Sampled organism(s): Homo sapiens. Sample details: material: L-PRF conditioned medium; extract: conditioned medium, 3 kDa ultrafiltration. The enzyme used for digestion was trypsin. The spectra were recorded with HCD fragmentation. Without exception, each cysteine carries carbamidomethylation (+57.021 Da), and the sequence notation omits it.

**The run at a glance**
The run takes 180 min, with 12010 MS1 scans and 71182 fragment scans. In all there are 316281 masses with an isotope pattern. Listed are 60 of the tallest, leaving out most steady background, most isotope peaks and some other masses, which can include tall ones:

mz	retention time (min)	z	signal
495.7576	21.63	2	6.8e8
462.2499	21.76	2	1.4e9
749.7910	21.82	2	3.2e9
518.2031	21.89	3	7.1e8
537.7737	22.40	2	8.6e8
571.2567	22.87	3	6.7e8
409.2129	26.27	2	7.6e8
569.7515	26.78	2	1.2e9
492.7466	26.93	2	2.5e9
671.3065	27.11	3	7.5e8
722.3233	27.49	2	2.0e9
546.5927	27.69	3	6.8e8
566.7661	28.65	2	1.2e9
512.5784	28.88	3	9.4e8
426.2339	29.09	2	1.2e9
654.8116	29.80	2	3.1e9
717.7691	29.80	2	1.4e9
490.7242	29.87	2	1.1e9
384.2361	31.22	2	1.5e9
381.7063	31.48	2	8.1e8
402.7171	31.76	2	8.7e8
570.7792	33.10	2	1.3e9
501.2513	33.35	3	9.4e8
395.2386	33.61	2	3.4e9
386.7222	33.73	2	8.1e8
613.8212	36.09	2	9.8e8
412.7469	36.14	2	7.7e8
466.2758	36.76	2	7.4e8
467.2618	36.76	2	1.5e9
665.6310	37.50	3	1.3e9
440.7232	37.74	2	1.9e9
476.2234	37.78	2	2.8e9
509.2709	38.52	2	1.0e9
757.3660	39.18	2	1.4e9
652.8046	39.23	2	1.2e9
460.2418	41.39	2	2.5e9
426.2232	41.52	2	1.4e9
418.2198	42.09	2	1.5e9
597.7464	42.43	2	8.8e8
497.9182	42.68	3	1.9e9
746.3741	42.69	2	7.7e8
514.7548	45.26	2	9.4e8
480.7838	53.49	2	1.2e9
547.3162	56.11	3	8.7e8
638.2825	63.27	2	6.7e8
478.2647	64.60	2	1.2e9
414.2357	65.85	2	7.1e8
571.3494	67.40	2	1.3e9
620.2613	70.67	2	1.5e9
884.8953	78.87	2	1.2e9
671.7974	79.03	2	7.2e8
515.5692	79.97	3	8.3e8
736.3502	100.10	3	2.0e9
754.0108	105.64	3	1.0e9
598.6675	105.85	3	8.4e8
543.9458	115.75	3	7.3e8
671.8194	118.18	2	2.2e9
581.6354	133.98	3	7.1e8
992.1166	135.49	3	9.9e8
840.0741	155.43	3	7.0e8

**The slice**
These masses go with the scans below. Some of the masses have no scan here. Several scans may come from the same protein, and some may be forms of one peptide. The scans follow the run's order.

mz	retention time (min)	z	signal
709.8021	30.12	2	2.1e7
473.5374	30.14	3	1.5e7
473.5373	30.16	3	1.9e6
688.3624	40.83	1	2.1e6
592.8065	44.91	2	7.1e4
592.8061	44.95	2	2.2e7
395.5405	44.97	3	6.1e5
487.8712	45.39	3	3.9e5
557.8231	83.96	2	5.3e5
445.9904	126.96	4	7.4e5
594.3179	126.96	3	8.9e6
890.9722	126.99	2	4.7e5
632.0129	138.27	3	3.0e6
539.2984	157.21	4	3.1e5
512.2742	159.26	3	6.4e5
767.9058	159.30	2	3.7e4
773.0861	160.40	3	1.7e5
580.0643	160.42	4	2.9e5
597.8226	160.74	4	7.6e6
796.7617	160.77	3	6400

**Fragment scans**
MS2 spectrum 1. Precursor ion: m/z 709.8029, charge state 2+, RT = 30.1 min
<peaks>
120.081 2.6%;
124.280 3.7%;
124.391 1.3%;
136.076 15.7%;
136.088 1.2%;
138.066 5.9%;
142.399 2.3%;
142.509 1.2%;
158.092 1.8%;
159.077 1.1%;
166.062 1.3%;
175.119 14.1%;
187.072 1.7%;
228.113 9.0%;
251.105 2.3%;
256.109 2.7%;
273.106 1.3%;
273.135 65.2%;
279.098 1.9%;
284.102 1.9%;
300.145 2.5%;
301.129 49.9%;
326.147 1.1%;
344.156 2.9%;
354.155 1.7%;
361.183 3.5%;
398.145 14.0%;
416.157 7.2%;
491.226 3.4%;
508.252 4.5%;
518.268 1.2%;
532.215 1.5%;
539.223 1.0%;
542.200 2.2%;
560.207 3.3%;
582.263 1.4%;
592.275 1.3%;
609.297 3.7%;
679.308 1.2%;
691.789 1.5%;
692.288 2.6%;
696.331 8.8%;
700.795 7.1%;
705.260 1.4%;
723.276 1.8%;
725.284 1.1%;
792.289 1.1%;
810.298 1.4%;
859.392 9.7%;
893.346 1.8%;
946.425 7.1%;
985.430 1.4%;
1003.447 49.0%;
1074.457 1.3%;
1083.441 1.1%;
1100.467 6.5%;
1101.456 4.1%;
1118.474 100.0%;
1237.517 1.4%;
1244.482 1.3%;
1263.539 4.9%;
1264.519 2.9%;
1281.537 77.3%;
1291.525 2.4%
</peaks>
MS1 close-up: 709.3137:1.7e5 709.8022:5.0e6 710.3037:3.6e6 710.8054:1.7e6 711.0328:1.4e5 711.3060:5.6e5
Candidate peptides:
* HYDGSYSTFGER | almost certain
From: Alpha-2-macroglobulin (A2M, P01023)
Peak identities:
mz,ion
120.081,immonium F
136.076,immonium Y
158.092,y1-NH3
159.077,int(GE-CO)
175.119,y1
187.072,int(GE)
251.105,int(SY)
273.135,a2
279.098,int(YD)
301.129,b2
344.156,y3-NH3
361.183,y3
398.145,b3-H2O
416.157,b3
491.226,y4-NH3
508.252,y4
532.215,a5
542.200,b5-H2O
560.207,b5
592.275,y5-NH3
609.297,y5
679.308,y6-NH3
696.331,y6
700.795,parent-H2O^2
705.260,b6-H2O
723.276,b6
792.289,b7-H2O
810.298,b7
859.392,y7
893.346,b8-H2O
946.425,y8
985.430,y9-H2O
1003.447,y9
1100.467,y10-H2O
1101.456,y10-NH3
1118.474,y10
1244.482,b11
1264.519,y11-NH3
1281.537,y11

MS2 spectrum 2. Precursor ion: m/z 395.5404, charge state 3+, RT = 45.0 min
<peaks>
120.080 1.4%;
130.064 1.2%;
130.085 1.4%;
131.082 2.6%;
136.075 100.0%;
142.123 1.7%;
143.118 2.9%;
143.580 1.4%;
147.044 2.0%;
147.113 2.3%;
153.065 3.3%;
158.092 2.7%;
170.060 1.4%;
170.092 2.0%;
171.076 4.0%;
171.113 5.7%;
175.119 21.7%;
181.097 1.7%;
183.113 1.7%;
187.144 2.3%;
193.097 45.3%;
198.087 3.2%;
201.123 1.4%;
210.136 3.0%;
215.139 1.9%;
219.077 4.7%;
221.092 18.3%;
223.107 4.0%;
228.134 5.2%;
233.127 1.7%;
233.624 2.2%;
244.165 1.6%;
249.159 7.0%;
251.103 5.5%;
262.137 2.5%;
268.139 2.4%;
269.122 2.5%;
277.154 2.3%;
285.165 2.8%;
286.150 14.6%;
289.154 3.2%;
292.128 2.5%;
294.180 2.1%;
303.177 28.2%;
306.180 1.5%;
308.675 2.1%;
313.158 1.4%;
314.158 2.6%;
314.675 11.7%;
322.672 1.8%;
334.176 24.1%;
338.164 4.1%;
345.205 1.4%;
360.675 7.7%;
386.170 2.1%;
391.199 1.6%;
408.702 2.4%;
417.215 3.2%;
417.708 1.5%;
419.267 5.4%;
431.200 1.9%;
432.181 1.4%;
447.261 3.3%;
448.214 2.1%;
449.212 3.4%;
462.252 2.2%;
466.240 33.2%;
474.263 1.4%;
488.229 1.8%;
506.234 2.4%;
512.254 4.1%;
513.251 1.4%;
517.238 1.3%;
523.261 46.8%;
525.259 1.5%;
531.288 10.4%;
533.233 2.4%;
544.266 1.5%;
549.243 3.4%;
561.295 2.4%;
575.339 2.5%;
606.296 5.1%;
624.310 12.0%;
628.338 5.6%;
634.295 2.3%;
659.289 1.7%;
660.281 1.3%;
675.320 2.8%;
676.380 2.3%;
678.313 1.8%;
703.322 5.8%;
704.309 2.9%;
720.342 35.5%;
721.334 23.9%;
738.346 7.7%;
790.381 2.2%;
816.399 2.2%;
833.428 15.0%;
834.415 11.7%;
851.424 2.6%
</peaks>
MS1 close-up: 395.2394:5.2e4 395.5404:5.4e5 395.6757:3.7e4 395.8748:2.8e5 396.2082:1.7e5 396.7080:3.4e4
Candidate peptides:
* IGYLNTGYQR | almost certain
From: Alpha-2-macroglobulin (A2M, P01023)
Peak identities:
mz,ion
136.075,immonium Y
143.118,a2
143.580,y2-NH3^2
158.092,y1-NH3
171.113,b2
175.119,y1
193.097,int(GY-CO)
221.092,int(GY)
228.134,int(LN)
233.624,y3^2
249.159,int(YL-CO)
262.137,y4^2
277.154,int(YL)
285.165,y2-H2O
286.150,y2-NH3
292.128,int(YQ)
303.177,y2
306.180,a3
334.176,b3
360.675,y6-H2O^2
391.199,int(YLN)
417.215,y7-H2O^2
417.708,y7-NH3^2
419.267,a4
447.261,b4
449.212,y3-NH3
466.240,y3
506.234,y4-NH3
523.261,y4
544.266,b5-NH3
561.295,b5
606.296,y5-H2O
624.310,y5
720.342,y6-H2O
721.334,y6-NH3
738.346,y6
833.428,y7-H2O
834.415,y7-NH3
851.424,y7

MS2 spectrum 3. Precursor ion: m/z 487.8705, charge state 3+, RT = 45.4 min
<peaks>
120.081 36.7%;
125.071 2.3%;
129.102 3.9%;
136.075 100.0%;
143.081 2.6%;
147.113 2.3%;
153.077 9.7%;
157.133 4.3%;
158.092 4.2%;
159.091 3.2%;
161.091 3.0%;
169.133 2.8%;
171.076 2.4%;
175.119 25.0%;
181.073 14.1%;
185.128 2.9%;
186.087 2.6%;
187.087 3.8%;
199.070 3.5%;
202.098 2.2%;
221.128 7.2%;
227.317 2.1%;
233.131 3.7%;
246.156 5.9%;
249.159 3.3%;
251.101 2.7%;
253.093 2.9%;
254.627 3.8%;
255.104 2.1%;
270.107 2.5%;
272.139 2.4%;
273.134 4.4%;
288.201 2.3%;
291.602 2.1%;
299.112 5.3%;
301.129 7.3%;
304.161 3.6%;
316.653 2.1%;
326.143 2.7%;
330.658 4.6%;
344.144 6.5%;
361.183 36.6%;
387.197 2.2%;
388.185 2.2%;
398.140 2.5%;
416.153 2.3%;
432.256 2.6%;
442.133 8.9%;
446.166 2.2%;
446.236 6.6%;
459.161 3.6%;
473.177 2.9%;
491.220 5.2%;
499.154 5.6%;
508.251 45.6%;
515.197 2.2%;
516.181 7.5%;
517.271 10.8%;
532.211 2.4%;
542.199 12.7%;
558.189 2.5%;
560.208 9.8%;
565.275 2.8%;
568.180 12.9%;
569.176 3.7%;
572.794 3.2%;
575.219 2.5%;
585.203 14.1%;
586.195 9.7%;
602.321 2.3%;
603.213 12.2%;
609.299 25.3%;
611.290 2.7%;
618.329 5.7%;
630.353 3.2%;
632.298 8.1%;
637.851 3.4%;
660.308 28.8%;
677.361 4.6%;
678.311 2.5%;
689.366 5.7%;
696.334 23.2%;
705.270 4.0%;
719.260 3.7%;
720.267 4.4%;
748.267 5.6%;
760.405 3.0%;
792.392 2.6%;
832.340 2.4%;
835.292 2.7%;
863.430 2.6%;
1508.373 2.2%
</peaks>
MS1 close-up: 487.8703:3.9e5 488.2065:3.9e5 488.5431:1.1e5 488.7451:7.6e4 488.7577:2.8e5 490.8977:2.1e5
Against scan 1, this peptide measures about 43.00 Da heavier. Shared peaks include scan 1's y1, y3, y4, y5 and y6. Shifted by that mass: scan 1's b3 to 459.161, b5 to 603.213.
Candidate peptides:
* (carb)-HYDGSYSTFGER | more likely than not
From: Alpha-2-macroglobulin (A2M, P01023), if the peptide is right
Peak identities:
mz,ion
120.081,immonium F
136.075,immonium Y
153.077,a1
158.092,y1-NH3
175.119,y1
181.073,b1
251.101,int(SY)
254.627,y4^2
304.161,y2
361.183,y3
459.161,b3
491.220,y4-NH3
508.251,y4
516.181,b4
575.219,a5
585.203,b5-H2O
603.213,b5
609.299,y5
678.311,y6-H2O
696.334,y6
748.267,b6-H2O
835.292,b7-H2O

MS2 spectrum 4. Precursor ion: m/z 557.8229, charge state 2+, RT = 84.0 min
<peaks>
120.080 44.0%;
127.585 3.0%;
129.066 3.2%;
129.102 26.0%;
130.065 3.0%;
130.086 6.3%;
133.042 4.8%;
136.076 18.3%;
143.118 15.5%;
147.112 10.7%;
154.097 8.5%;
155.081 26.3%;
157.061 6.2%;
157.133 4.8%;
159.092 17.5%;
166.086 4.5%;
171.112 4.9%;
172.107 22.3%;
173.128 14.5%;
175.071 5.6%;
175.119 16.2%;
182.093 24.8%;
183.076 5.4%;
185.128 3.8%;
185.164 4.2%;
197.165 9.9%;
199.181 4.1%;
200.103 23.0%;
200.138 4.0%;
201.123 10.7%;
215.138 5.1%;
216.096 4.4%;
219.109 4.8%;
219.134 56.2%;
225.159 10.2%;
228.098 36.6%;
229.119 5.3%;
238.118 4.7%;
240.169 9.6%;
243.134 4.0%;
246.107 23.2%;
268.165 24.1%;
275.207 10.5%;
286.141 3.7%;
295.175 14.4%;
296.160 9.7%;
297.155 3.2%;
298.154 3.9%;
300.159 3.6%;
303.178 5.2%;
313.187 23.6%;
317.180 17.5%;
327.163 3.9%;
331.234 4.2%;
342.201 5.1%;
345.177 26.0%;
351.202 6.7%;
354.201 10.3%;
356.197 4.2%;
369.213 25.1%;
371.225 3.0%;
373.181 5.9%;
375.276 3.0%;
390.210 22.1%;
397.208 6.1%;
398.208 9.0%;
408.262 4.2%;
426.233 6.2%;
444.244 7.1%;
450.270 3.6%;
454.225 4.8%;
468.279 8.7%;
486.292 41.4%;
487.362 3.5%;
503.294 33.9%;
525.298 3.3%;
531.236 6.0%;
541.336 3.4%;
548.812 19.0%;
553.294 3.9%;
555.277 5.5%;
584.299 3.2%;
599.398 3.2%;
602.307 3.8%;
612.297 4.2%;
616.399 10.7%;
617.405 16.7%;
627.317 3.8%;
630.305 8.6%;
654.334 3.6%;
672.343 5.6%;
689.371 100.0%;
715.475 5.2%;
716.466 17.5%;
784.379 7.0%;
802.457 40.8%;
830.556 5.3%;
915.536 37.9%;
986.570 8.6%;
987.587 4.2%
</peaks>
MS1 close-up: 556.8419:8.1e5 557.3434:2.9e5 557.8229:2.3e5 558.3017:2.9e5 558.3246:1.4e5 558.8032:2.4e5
Candidate peptides:
* QALIWLSQR | almost certain
From: Alpha-2-macroglobulin (A2M, P01023)
Peak identities:
mz,ion
159.092,immonium W
172.107,a2
175.119,y1
182.093,b2-H2O
183.076,b2-NH3
200.103,b2
295.175,b3-H2O
296.160,b3-NH3
303.178,y2
313.187,b3
373.181,y3-NH3
390.210,y3
408.262,b4-H2O
503.294,y4
548.812,parent-H2O^2
672.343,y5-NH3
689.371,y5
802.457,y6
915.536,y7
986.570,y8

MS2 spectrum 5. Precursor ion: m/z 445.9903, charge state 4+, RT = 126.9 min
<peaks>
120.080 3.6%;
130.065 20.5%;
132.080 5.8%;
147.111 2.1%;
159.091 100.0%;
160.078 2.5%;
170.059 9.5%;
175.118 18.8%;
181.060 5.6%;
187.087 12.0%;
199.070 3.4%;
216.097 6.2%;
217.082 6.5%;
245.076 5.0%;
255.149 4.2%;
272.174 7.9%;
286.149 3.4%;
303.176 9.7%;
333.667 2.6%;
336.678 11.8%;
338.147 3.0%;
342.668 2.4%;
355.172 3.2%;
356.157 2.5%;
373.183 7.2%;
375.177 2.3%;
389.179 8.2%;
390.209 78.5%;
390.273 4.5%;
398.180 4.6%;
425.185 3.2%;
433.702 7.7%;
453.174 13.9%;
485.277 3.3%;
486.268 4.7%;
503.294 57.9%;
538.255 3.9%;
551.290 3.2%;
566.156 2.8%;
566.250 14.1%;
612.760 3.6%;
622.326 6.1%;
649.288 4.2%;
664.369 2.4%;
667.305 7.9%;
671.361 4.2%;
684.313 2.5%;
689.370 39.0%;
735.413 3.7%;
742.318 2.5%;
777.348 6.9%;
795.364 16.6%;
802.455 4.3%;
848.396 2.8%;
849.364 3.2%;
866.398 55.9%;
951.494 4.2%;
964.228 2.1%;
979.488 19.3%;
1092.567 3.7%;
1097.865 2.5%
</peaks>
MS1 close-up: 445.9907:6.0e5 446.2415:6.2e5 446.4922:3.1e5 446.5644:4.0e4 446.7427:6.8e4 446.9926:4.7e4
Compared with scan 4, this peptide measures about 666.30 Da heavier. Shared peaks include that scan's y1, y2, y3, y4, y5 and y6. Moved by the same mass: scan 4's b2 to 866.398 (b8 here), b3 to 979.488 (b9 here).
Candidate peptides:
* DEAHITQALIWLSQR | almost certain
From: Alpha-2-macroglobulin (A2M, P01023)
Peak identities:
mz,ion
159.091,immonium W
175.118,y1
216.097,int(SQ)
217.082,a2
245.076,b2
286.149,y2-NH3
303.176,y2
336.678,y5-NH3^2
338.147,int(EAH)
373.183,y3-NH3
389.179,b7-H2O^2
390.209,y3
398.180,b7^2
425.185,b8-NH3^2
433.702,b8^2
453.174,b4
485.277,y4-H2O
486.268,y4-NH3
503.294,y4
566.250,b5
649.288,b6-H2O
667.305,b6
671.361,y5-H2O
689.370,y5
777.348,b7-H2O
795.364,b7
802.455,y6
848.396,b8-H2O
849.364,b8-NH3
866.398,b8
951.494,a9
979.488,b9
1092.567,b10

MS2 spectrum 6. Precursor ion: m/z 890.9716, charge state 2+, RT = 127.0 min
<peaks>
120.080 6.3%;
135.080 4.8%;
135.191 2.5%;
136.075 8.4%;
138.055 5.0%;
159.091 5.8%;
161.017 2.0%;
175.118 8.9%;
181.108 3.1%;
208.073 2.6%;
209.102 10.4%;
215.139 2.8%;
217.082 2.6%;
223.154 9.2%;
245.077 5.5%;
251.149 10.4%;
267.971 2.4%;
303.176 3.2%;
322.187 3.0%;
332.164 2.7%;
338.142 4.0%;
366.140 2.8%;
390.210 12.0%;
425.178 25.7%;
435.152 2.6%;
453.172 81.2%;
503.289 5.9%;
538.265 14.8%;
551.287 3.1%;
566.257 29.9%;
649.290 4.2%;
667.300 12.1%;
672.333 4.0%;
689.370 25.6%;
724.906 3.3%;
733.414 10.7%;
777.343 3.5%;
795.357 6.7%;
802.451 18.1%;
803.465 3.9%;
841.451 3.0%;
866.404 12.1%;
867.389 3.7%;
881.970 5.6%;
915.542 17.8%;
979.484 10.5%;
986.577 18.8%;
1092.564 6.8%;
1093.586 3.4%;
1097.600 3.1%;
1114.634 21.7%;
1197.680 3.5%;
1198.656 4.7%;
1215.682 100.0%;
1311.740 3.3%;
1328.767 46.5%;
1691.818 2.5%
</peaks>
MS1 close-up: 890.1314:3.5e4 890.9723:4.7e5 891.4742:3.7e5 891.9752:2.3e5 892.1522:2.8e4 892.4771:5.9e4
Same neutral mass as scan 5, in a different charge state and at about the same time. Shared peaks include scan 5's b9, b10, y1, y2, y3, y4, y5 and y6.
Candidate peptides:
* DEAHITQALIWLSQR | almost certain
From: Alpha-2-macroglobulin (A2M, P01023)
Peak identities:
mz,ion
159.091,immonium W
175.118,y1
181.108,int(AH-CO)
209.102,int(AH)
215.139,int(IT)
217.082,a2
223.154,int(HI-CO)
245.077,b2
251.149,int(HI)
303.176,y2
322.187,int(AHI)
390.210,y3
425.178,a4
453.172,b4
503.289,y4
538.265,b10-NH3^2
566.257,b5
649.290,b6-H2O
667.300,b6
689.370,y5
724.906,y12-NH3^2
733.414,y12^2
777.343,b7-H2O
795.357,b7
802.451,y6
866.404,b8
881.970,parent-H2O^2
915.542,y7
979.484,b9
986.577,y8
1092.564,b10
1097.600,y9-NH3
1114.634,y9
1197.680,y10-H2O
1198.656,y10-NH3
1215.682,y10
1311.740,y11-NH3
1328.767,y11

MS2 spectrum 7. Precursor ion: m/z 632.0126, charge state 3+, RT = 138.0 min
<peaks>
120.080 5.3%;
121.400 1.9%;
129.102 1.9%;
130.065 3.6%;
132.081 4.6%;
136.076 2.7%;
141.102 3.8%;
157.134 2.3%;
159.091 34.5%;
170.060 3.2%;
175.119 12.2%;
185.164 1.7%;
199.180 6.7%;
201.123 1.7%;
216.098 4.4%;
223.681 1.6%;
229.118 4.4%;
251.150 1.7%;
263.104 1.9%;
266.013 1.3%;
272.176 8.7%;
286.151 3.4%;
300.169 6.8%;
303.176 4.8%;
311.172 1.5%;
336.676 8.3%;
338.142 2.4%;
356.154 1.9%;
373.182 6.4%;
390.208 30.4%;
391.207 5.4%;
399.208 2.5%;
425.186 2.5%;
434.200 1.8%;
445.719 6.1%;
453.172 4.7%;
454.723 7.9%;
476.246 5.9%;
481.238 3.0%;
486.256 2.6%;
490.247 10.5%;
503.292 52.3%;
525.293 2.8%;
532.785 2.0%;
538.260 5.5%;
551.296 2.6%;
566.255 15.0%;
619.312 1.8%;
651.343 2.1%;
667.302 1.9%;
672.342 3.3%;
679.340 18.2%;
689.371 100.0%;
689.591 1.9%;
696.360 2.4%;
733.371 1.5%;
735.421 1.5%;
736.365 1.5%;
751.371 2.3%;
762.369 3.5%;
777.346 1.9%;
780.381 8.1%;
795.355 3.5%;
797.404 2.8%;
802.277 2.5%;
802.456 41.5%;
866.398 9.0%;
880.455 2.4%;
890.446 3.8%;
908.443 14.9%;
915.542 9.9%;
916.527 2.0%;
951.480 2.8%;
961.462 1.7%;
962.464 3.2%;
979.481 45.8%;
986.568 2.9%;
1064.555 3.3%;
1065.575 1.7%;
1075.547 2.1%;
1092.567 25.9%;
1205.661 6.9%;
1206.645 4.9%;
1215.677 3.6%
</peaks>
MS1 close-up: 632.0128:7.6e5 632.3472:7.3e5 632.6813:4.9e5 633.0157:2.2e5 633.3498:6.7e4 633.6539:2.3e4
Against scan 5, this peptide measures about 113.08 Da heavier. Shared peaks include scan 5's y1, y2, y3, y4, y5 and y6. Shifted by that mass, divided by the ion's charge: that scan's b4 to 566.255 (b5 here), b5 to 679.340 (b6 here), b6 to 780.381 (b7 here), b7 to 908.443 (b8 here), b7^2 to 454.723 (b8^2 here).
Candidate peptides:
* IDEAHITQALIWLSQR | almost certain
From: Alpha-2-macroglobulin (A2M, P01023)
Peak identities:
mz,ion
159.091,immonium W
175.119,y1
201.123,a2
216.098,int(SQ)
229.118,b2
251.150,int(HI)
272.176,int(IW-CO)
286.151,y2-NH3
300.169,int(IW)
303.176,y2
336.676,y5-NH3^2
338.142,int(EAH)
373.182,y3-NH3
390.208,y3
445.719,b8-H2O^2
453.172,int(DEAH)
454.723,b8^2
481.238,b9-H2O^2
490.247,b9^2
503.292,y4
538.260,a5
566.255,b5
651.343,a6
672.342,y5-NH3
679.340,b6
689.371,y5
696.360,b12^2
762.369,b7-H2O
780.381,b7
802.456,y6
880.455,a8
908.443,b8
915.542,y7
951.480,a9
961.462,b9-H2O
962.464,b9-NH3
979.481,b9
986.568,y8
1075.547,b10-NH3
1092.567,b10
1205.661,b11
1215.677,y10

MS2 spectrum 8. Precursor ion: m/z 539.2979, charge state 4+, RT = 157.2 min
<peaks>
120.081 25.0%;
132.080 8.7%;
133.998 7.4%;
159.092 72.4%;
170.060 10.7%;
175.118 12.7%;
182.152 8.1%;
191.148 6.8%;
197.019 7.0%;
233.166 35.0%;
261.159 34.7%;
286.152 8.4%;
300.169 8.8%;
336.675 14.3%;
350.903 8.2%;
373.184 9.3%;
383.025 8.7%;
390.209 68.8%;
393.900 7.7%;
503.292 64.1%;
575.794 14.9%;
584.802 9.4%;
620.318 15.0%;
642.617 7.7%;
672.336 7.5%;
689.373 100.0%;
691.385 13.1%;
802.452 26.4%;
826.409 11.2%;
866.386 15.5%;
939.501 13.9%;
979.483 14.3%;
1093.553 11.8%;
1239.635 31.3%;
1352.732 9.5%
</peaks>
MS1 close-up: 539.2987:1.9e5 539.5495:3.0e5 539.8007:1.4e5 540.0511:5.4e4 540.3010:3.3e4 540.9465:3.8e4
Compared with scan 7, this peptide measures about 260.15 Da heavier. Recurring here: scan 7's y1, y3, y4, y5 and y6. Moved by the same mass, divided by the ion's charge: scan 7's b5 to 826.409 (b7 here), b6 to 939.501 (b8 here), b8^2 to 584.802 (b10^2 here), b9 to 1239.635 (b11 here), b9^2 to 620.318 (b11^2 here).
Candidate peptides:
* IFIDEAHITQALIWLSQR | almost certain
From: Alpha-2-macroglobulin (A2M, P01023)
Peak identities:
mz,ion
120.081,immonium F
159.092,immonium W
175.118,y1
233.166,a2
261.159,b2
286.152,y2-NH3
300.169,int(IW)
336.675,y5-NH3^2
373.184,y3-NH3
390.209,y3
503.292,y4
575.794,b10-H2O^2
584.802,b10^2
620.318,b11^2
672.336,y5-NH3
689.373,y5
802.452,y6
826.409,b7
939.501,b8
1239.635,b11
1352.732,b12

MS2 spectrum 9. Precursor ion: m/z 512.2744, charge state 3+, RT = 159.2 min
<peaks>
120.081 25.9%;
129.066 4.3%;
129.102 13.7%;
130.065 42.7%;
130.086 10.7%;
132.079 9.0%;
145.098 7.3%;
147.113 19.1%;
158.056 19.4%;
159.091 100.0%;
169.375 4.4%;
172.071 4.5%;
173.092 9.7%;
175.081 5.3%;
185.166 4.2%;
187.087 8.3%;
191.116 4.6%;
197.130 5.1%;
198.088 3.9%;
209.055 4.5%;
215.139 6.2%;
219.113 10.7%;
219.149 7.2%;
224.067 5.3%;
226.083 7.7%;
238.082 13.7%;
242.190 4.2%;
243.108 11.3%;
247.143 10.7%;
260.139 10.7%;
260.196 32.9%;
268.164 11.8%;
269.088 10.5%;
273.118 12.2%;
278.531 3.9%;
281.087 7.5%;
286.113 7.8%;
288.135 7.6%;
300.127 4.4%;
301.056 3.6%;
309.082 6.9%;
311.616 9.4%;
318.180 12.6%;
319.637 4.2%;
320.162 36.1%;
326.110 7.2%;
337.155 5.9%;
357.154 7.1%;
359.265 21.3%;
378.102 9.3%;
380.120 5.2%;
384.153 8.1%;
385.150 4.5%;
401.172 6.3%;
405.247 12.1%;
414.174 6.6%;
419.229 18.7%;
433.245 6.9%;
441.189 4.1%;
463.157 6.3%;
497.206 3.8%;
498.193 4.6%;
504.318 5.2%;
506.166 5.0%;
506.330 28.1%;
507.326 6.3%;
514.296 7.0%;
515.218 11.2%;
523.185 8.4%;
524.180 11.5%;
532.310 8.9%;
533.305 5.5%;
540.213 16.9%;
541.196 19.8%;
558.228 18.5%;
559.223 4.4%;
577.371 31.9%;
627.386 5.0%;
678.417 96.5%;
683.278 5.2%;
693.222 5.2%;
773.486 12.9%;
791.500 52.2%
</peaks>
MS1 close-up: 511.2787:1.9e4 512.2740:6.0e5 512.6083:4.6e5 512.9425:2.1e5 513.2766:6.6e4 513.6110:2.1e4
Candidate peptides:
* (carb)-NQGNTWLTAFVLK | highly likely
From: Alpha-2-macroglobulin (A2M, P01023) (or a close relative)
Peak identities:
mz,ion
120.081,immonium F
129.102,y1-H2O
130.086,y1-NH3
145.098,int(TA-CO)
147.113,y1
158.056,b1
159.091,immonium W
172.071,int(GN)
173.092,int(TA)
191.116,int(AF-CO)
197.130,int(LT-H2O)
215.139,int(LT)
219.113,int(AF)
219.149,int(FV-CO)
247.143,int(FV)
260.139,int(TW-CO)
260.196,y2
269.088,b2-NH3
273.118,int(GNT)
286.113,b2
288.135,int(TW)
300.127,int(QGN)
318.180,int(AFV)
320.162,int(TAF)
326.110,b3-NH3
359.265,y3
419.229,int(TAFV)
433.245,int(LTAF)
506.330,y4
540.213,b5-H2O
541.196,b5-NH3
558.228,b5
577.371,y5
678.417,y6
773.486,y7-H2O
791.500,y7

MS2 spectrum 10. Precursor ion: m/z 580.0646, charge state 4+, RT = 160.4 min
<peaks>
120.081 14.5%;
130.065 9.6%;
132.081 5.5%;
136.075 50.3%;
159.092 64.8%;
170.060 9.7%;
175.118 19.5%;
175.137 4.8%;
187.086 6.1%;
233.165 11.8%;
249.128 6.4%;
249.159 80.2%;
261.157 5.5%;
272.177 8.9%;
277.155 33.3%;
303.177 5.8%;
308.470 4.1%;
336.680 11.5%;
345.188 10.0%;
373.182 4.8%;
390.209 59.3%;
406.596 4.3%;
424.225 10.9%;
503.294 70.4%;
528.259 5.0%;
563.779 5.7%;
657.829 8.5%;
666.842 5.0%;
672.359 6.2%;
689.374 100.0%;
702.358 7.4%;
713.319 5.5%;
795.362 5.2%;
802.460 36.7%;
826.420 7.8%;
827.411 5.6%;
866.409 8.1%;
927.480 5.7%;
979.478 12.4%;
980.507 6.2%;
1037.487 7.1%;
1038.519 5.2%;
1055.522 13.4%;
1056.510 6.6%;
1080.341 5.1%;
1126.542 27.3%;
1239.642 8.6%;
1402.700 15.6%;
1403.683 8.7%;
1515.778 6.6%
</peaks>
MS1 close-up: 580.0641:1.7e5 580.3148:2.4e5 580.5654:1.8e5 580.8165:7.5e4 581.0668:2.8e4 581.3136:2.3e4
Relative to scan 8, the neutral mass is about 163.07 Da heavier. Recurring here: that scan's y1, y3, y4, y5 and y6. Moved by the same mass: scan 8's b2 to 424.225 (b3 here), b11 to 1402.700 (b12 here), b12 to 1515.778 (b13 here).
Candidate peptides:
* YIFIDEAHITQALIWLSQR | almost certain
From: Alpha-2-macroglobulin (A2M, P01023)
Peak identities:
mz,ion
120.081,immonium F
136.075,immonium Y
159.092,immonium W
175.118,y1
233.165,int(IF-CO)
249.159,a2
261.157,int(IF)
277.155,b2
303.177,y2
336.680,y5-NH3^2
345.188,y5^2
373.182,y3-NH3
390.209,y3
424.225,b3
503.294,y4
657.829,b11-NH3^2
689.374,y5
802.460,y6
1402.700,b12
1515.778,b13

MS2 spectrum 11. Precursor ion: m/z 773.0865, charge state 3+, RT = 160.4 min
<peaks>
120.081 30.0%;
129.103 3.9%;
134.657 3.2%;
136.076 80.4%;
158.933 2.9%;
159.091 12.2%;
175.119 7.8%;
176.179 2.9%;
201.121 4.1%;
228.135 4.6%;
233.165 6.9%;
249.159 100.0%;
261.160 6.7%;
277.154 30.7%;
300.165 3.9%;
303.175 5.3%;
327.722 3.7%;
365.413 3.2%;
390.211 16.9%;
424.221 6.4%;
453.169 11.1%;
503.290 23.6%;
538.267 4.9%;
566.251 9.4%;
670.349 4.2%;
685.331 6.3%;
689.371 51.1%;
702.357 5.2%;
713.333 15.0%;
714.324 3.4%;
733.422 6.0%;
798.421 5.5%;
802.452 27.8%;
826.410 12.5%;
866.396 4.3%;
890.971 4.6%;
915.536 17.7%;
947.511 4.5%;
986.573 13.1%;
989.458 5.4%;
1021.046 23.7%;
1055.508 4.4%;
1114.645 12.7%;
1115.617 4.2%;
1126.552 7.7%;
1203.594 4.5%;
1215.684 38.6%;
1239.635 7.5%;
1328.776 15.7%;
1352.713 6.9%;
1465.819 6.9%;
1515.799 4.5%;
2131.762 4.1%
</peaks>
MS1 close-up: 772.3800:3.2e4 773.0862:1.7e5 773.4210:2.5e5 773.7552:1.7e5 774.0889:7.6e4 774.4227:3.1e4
Same neutral mass as scan 10, at another charge and at about the same time. Recurring here: that scan's b3, b13, y1, y2, y3, y4, y5 and y6.
Candidate peptides:
* YIFIDEAHITQALIWLSQR | almost certain
From: Alpha-2-macroglobulin (A2M, P01023)
Peak identities:
mz,ion
120.081,immonium F
136.076,immonium Y
159.091,immonium W
175.119,y1
201.121,int(LS)
233.165,int(IF-CO)
249.159,a2
261.160,int(IF)
277.154,b2
303.175,y2
390.211,y3
424.221,b3
453.169,int(DEAH)
503.290,y4
689.371,y5
733.422,y12^2
802.452,y6
890.971,y15^2
915.536,y7
947.511,y16^2
986.573,y8
989.458,b8
1021.046,y17^2
1114.645,y9
1203.594,b10
1215.684,y10
1328.776,y11
1465.819,y12
1515.799,b13

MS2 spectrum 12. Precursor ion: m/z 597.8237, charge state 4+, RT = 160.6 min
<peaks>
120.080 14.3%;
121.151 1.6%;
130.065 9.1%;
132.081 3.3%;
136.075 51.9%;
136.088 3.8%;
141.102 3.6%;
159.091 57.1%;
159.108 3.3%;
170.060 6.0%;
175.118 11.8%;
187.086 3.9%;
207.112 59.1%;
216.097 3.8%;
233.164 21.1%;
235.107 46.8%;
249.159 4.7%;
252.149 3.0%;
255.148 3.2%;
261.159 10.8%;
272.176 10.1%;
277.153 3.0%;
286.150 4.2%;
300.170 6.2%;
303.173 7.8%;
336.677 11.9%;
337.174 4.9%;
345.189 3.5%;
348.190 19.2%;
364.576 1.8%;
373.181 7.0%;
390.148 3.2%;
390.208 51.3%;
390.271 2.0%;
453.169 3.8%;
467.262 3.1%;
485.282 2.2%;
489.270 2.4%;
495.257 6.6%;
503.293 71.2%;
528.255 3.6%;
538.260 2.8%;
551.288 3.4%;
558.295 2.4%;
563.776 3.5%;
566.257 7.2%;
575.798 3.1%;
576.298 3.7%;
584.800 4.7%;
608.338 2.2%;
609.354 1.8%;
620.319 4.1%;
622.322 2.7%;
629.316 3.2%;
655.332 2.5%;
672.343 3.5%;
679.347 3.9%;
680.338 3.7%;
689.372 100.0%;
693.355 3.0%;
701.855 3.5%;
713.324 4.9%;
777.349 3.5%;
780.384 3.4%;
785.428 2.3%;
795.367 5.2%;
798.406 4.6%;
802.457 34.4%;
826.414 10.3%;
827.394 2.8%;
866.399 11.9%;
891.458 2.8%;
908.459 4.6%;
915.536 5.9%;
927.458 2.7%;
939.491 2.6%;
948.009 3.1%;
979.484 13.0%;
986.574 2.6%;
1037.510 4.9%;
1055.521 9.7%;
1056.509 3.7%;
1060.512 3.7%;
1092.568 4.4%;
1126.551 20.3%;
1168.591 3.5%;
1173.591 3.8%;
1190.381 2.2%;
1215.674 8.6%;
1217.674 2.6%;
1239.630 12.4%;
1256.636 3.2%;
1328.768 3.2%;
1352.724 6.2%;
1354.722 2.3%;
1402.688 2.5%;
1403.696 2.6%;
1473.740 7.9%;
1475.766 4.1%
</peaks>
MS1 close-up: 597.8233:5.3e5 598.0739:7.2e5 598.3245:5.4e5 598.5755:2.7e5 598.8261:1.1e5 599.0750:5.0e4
Against scan 11, this peptide measures about 71.03 Da heavier. Shared peaks include scan 11's y3, y4, y5, y6, y7, y8, y10 and y11. Moved by the same mass: that scan's b2 to 348.190 (b3 here), b3 to 495.257 (b4 here).
Candidate peptides:
* AYIFIDEAHITQALIWLSQR | almost certain
From: Alpha-2-macroglobulin (A2M, P01023)
Peak identities:
mz,ion
120.080,immonium F
136.075,immonium Y
159.091,immonium W
175.118,y1
207.112,a2
216.097,int(SQ)
233.164,int(IF-CO)
235.107,b2
249.159,int(YI-CO)
252.149,y4^2
261.159,int(IF)
272.176,int(IW-CO)
277.153,int(YI)
286.150,y2-NH3
300.170,int(IW)
303.173,y2
336.677,y5-NH3^2
345.189,y5^2
348.190,b3
373.181,y3-NH3
390.208,y3
453.169,int(DEAH)
467.262,a4
485.282,y4-H2O
489.270,int(IFID)
495.257,b4
503.293,y4
608.338,b5
672.343,y5-NH3
689.372,y5
701.855,b12^2
785.428,y6-NH3
802.457,y6
915.536,y7
986.574,y8
1060.512,b9
1173.591,b10
1215.674,y10
1256.636,b11-H2O
1328.768,y11
1402.688,b12
1403.696,b12 iso1
1473.740,b13

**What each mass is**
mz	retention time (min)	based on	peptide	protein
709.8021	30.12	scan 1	HYDGSYSTFGER	A2M
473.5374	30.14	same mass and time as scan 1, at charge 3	HYDGSYSTFGER	A2M
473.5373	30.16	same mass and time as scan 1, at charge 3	HYDGSYSTFGER	A2M
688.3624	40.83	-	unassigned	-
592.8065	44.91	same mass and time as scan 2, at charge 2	IGYLNTGYQR	A2M
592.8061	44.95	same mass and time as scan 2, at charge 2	IGYLNTGYQR	A2M
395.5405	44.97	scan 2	IGYLNTGYQR	A2M
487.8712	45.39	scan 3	(carb)-HYDGSYSTFGER (uncertain)	A2M, if the peptide is right
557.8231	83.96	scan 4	QALIWLSQR	A2M
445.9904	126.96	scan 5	DEAHITQALIWLSQR	A2M
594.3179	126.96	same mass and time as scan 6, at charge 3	DEAHITQALIWLSQR	A2M
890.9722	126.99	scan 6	DEAHITQALIWLSQR	A2M
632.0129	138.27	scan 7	IDEAHITQALIWLSQR	A2M
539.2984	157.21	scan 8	IFIDEAHITQALIWLSQR	A2M
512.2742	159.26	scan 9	(carb)-NQGNTWLTAFVLK	A2M (or a close relative)
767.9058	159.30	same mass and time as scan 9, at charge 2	(carb)-NQGNTWLTAFVLK	A2M (or a close relative)
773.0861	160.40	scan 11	YIFIDEAHITQALIWLSQR	A2M
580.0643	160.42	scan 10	YIFIDEAHITQALIWLSQR	A2M
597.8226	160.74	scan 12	AYIFIDEAHITQALIWLSQR	A2M
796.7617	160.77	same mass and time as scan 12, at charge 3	AYIFIDEAHITQALIWLSQR	A2M

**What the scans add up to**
- Scans 1, 2, 4, 5, 6, 7, 8, 9, 10, 11 and 12: 9 peptides of Alpha-2-macroglobulin (A2M, P01023). These scans cover residues 1005-1014, 1020-1031, 1035-1047 and 1054-1073 of its 1474 residues. 1 of the peptides could also come from a close relative. Scan 3 may belong here too.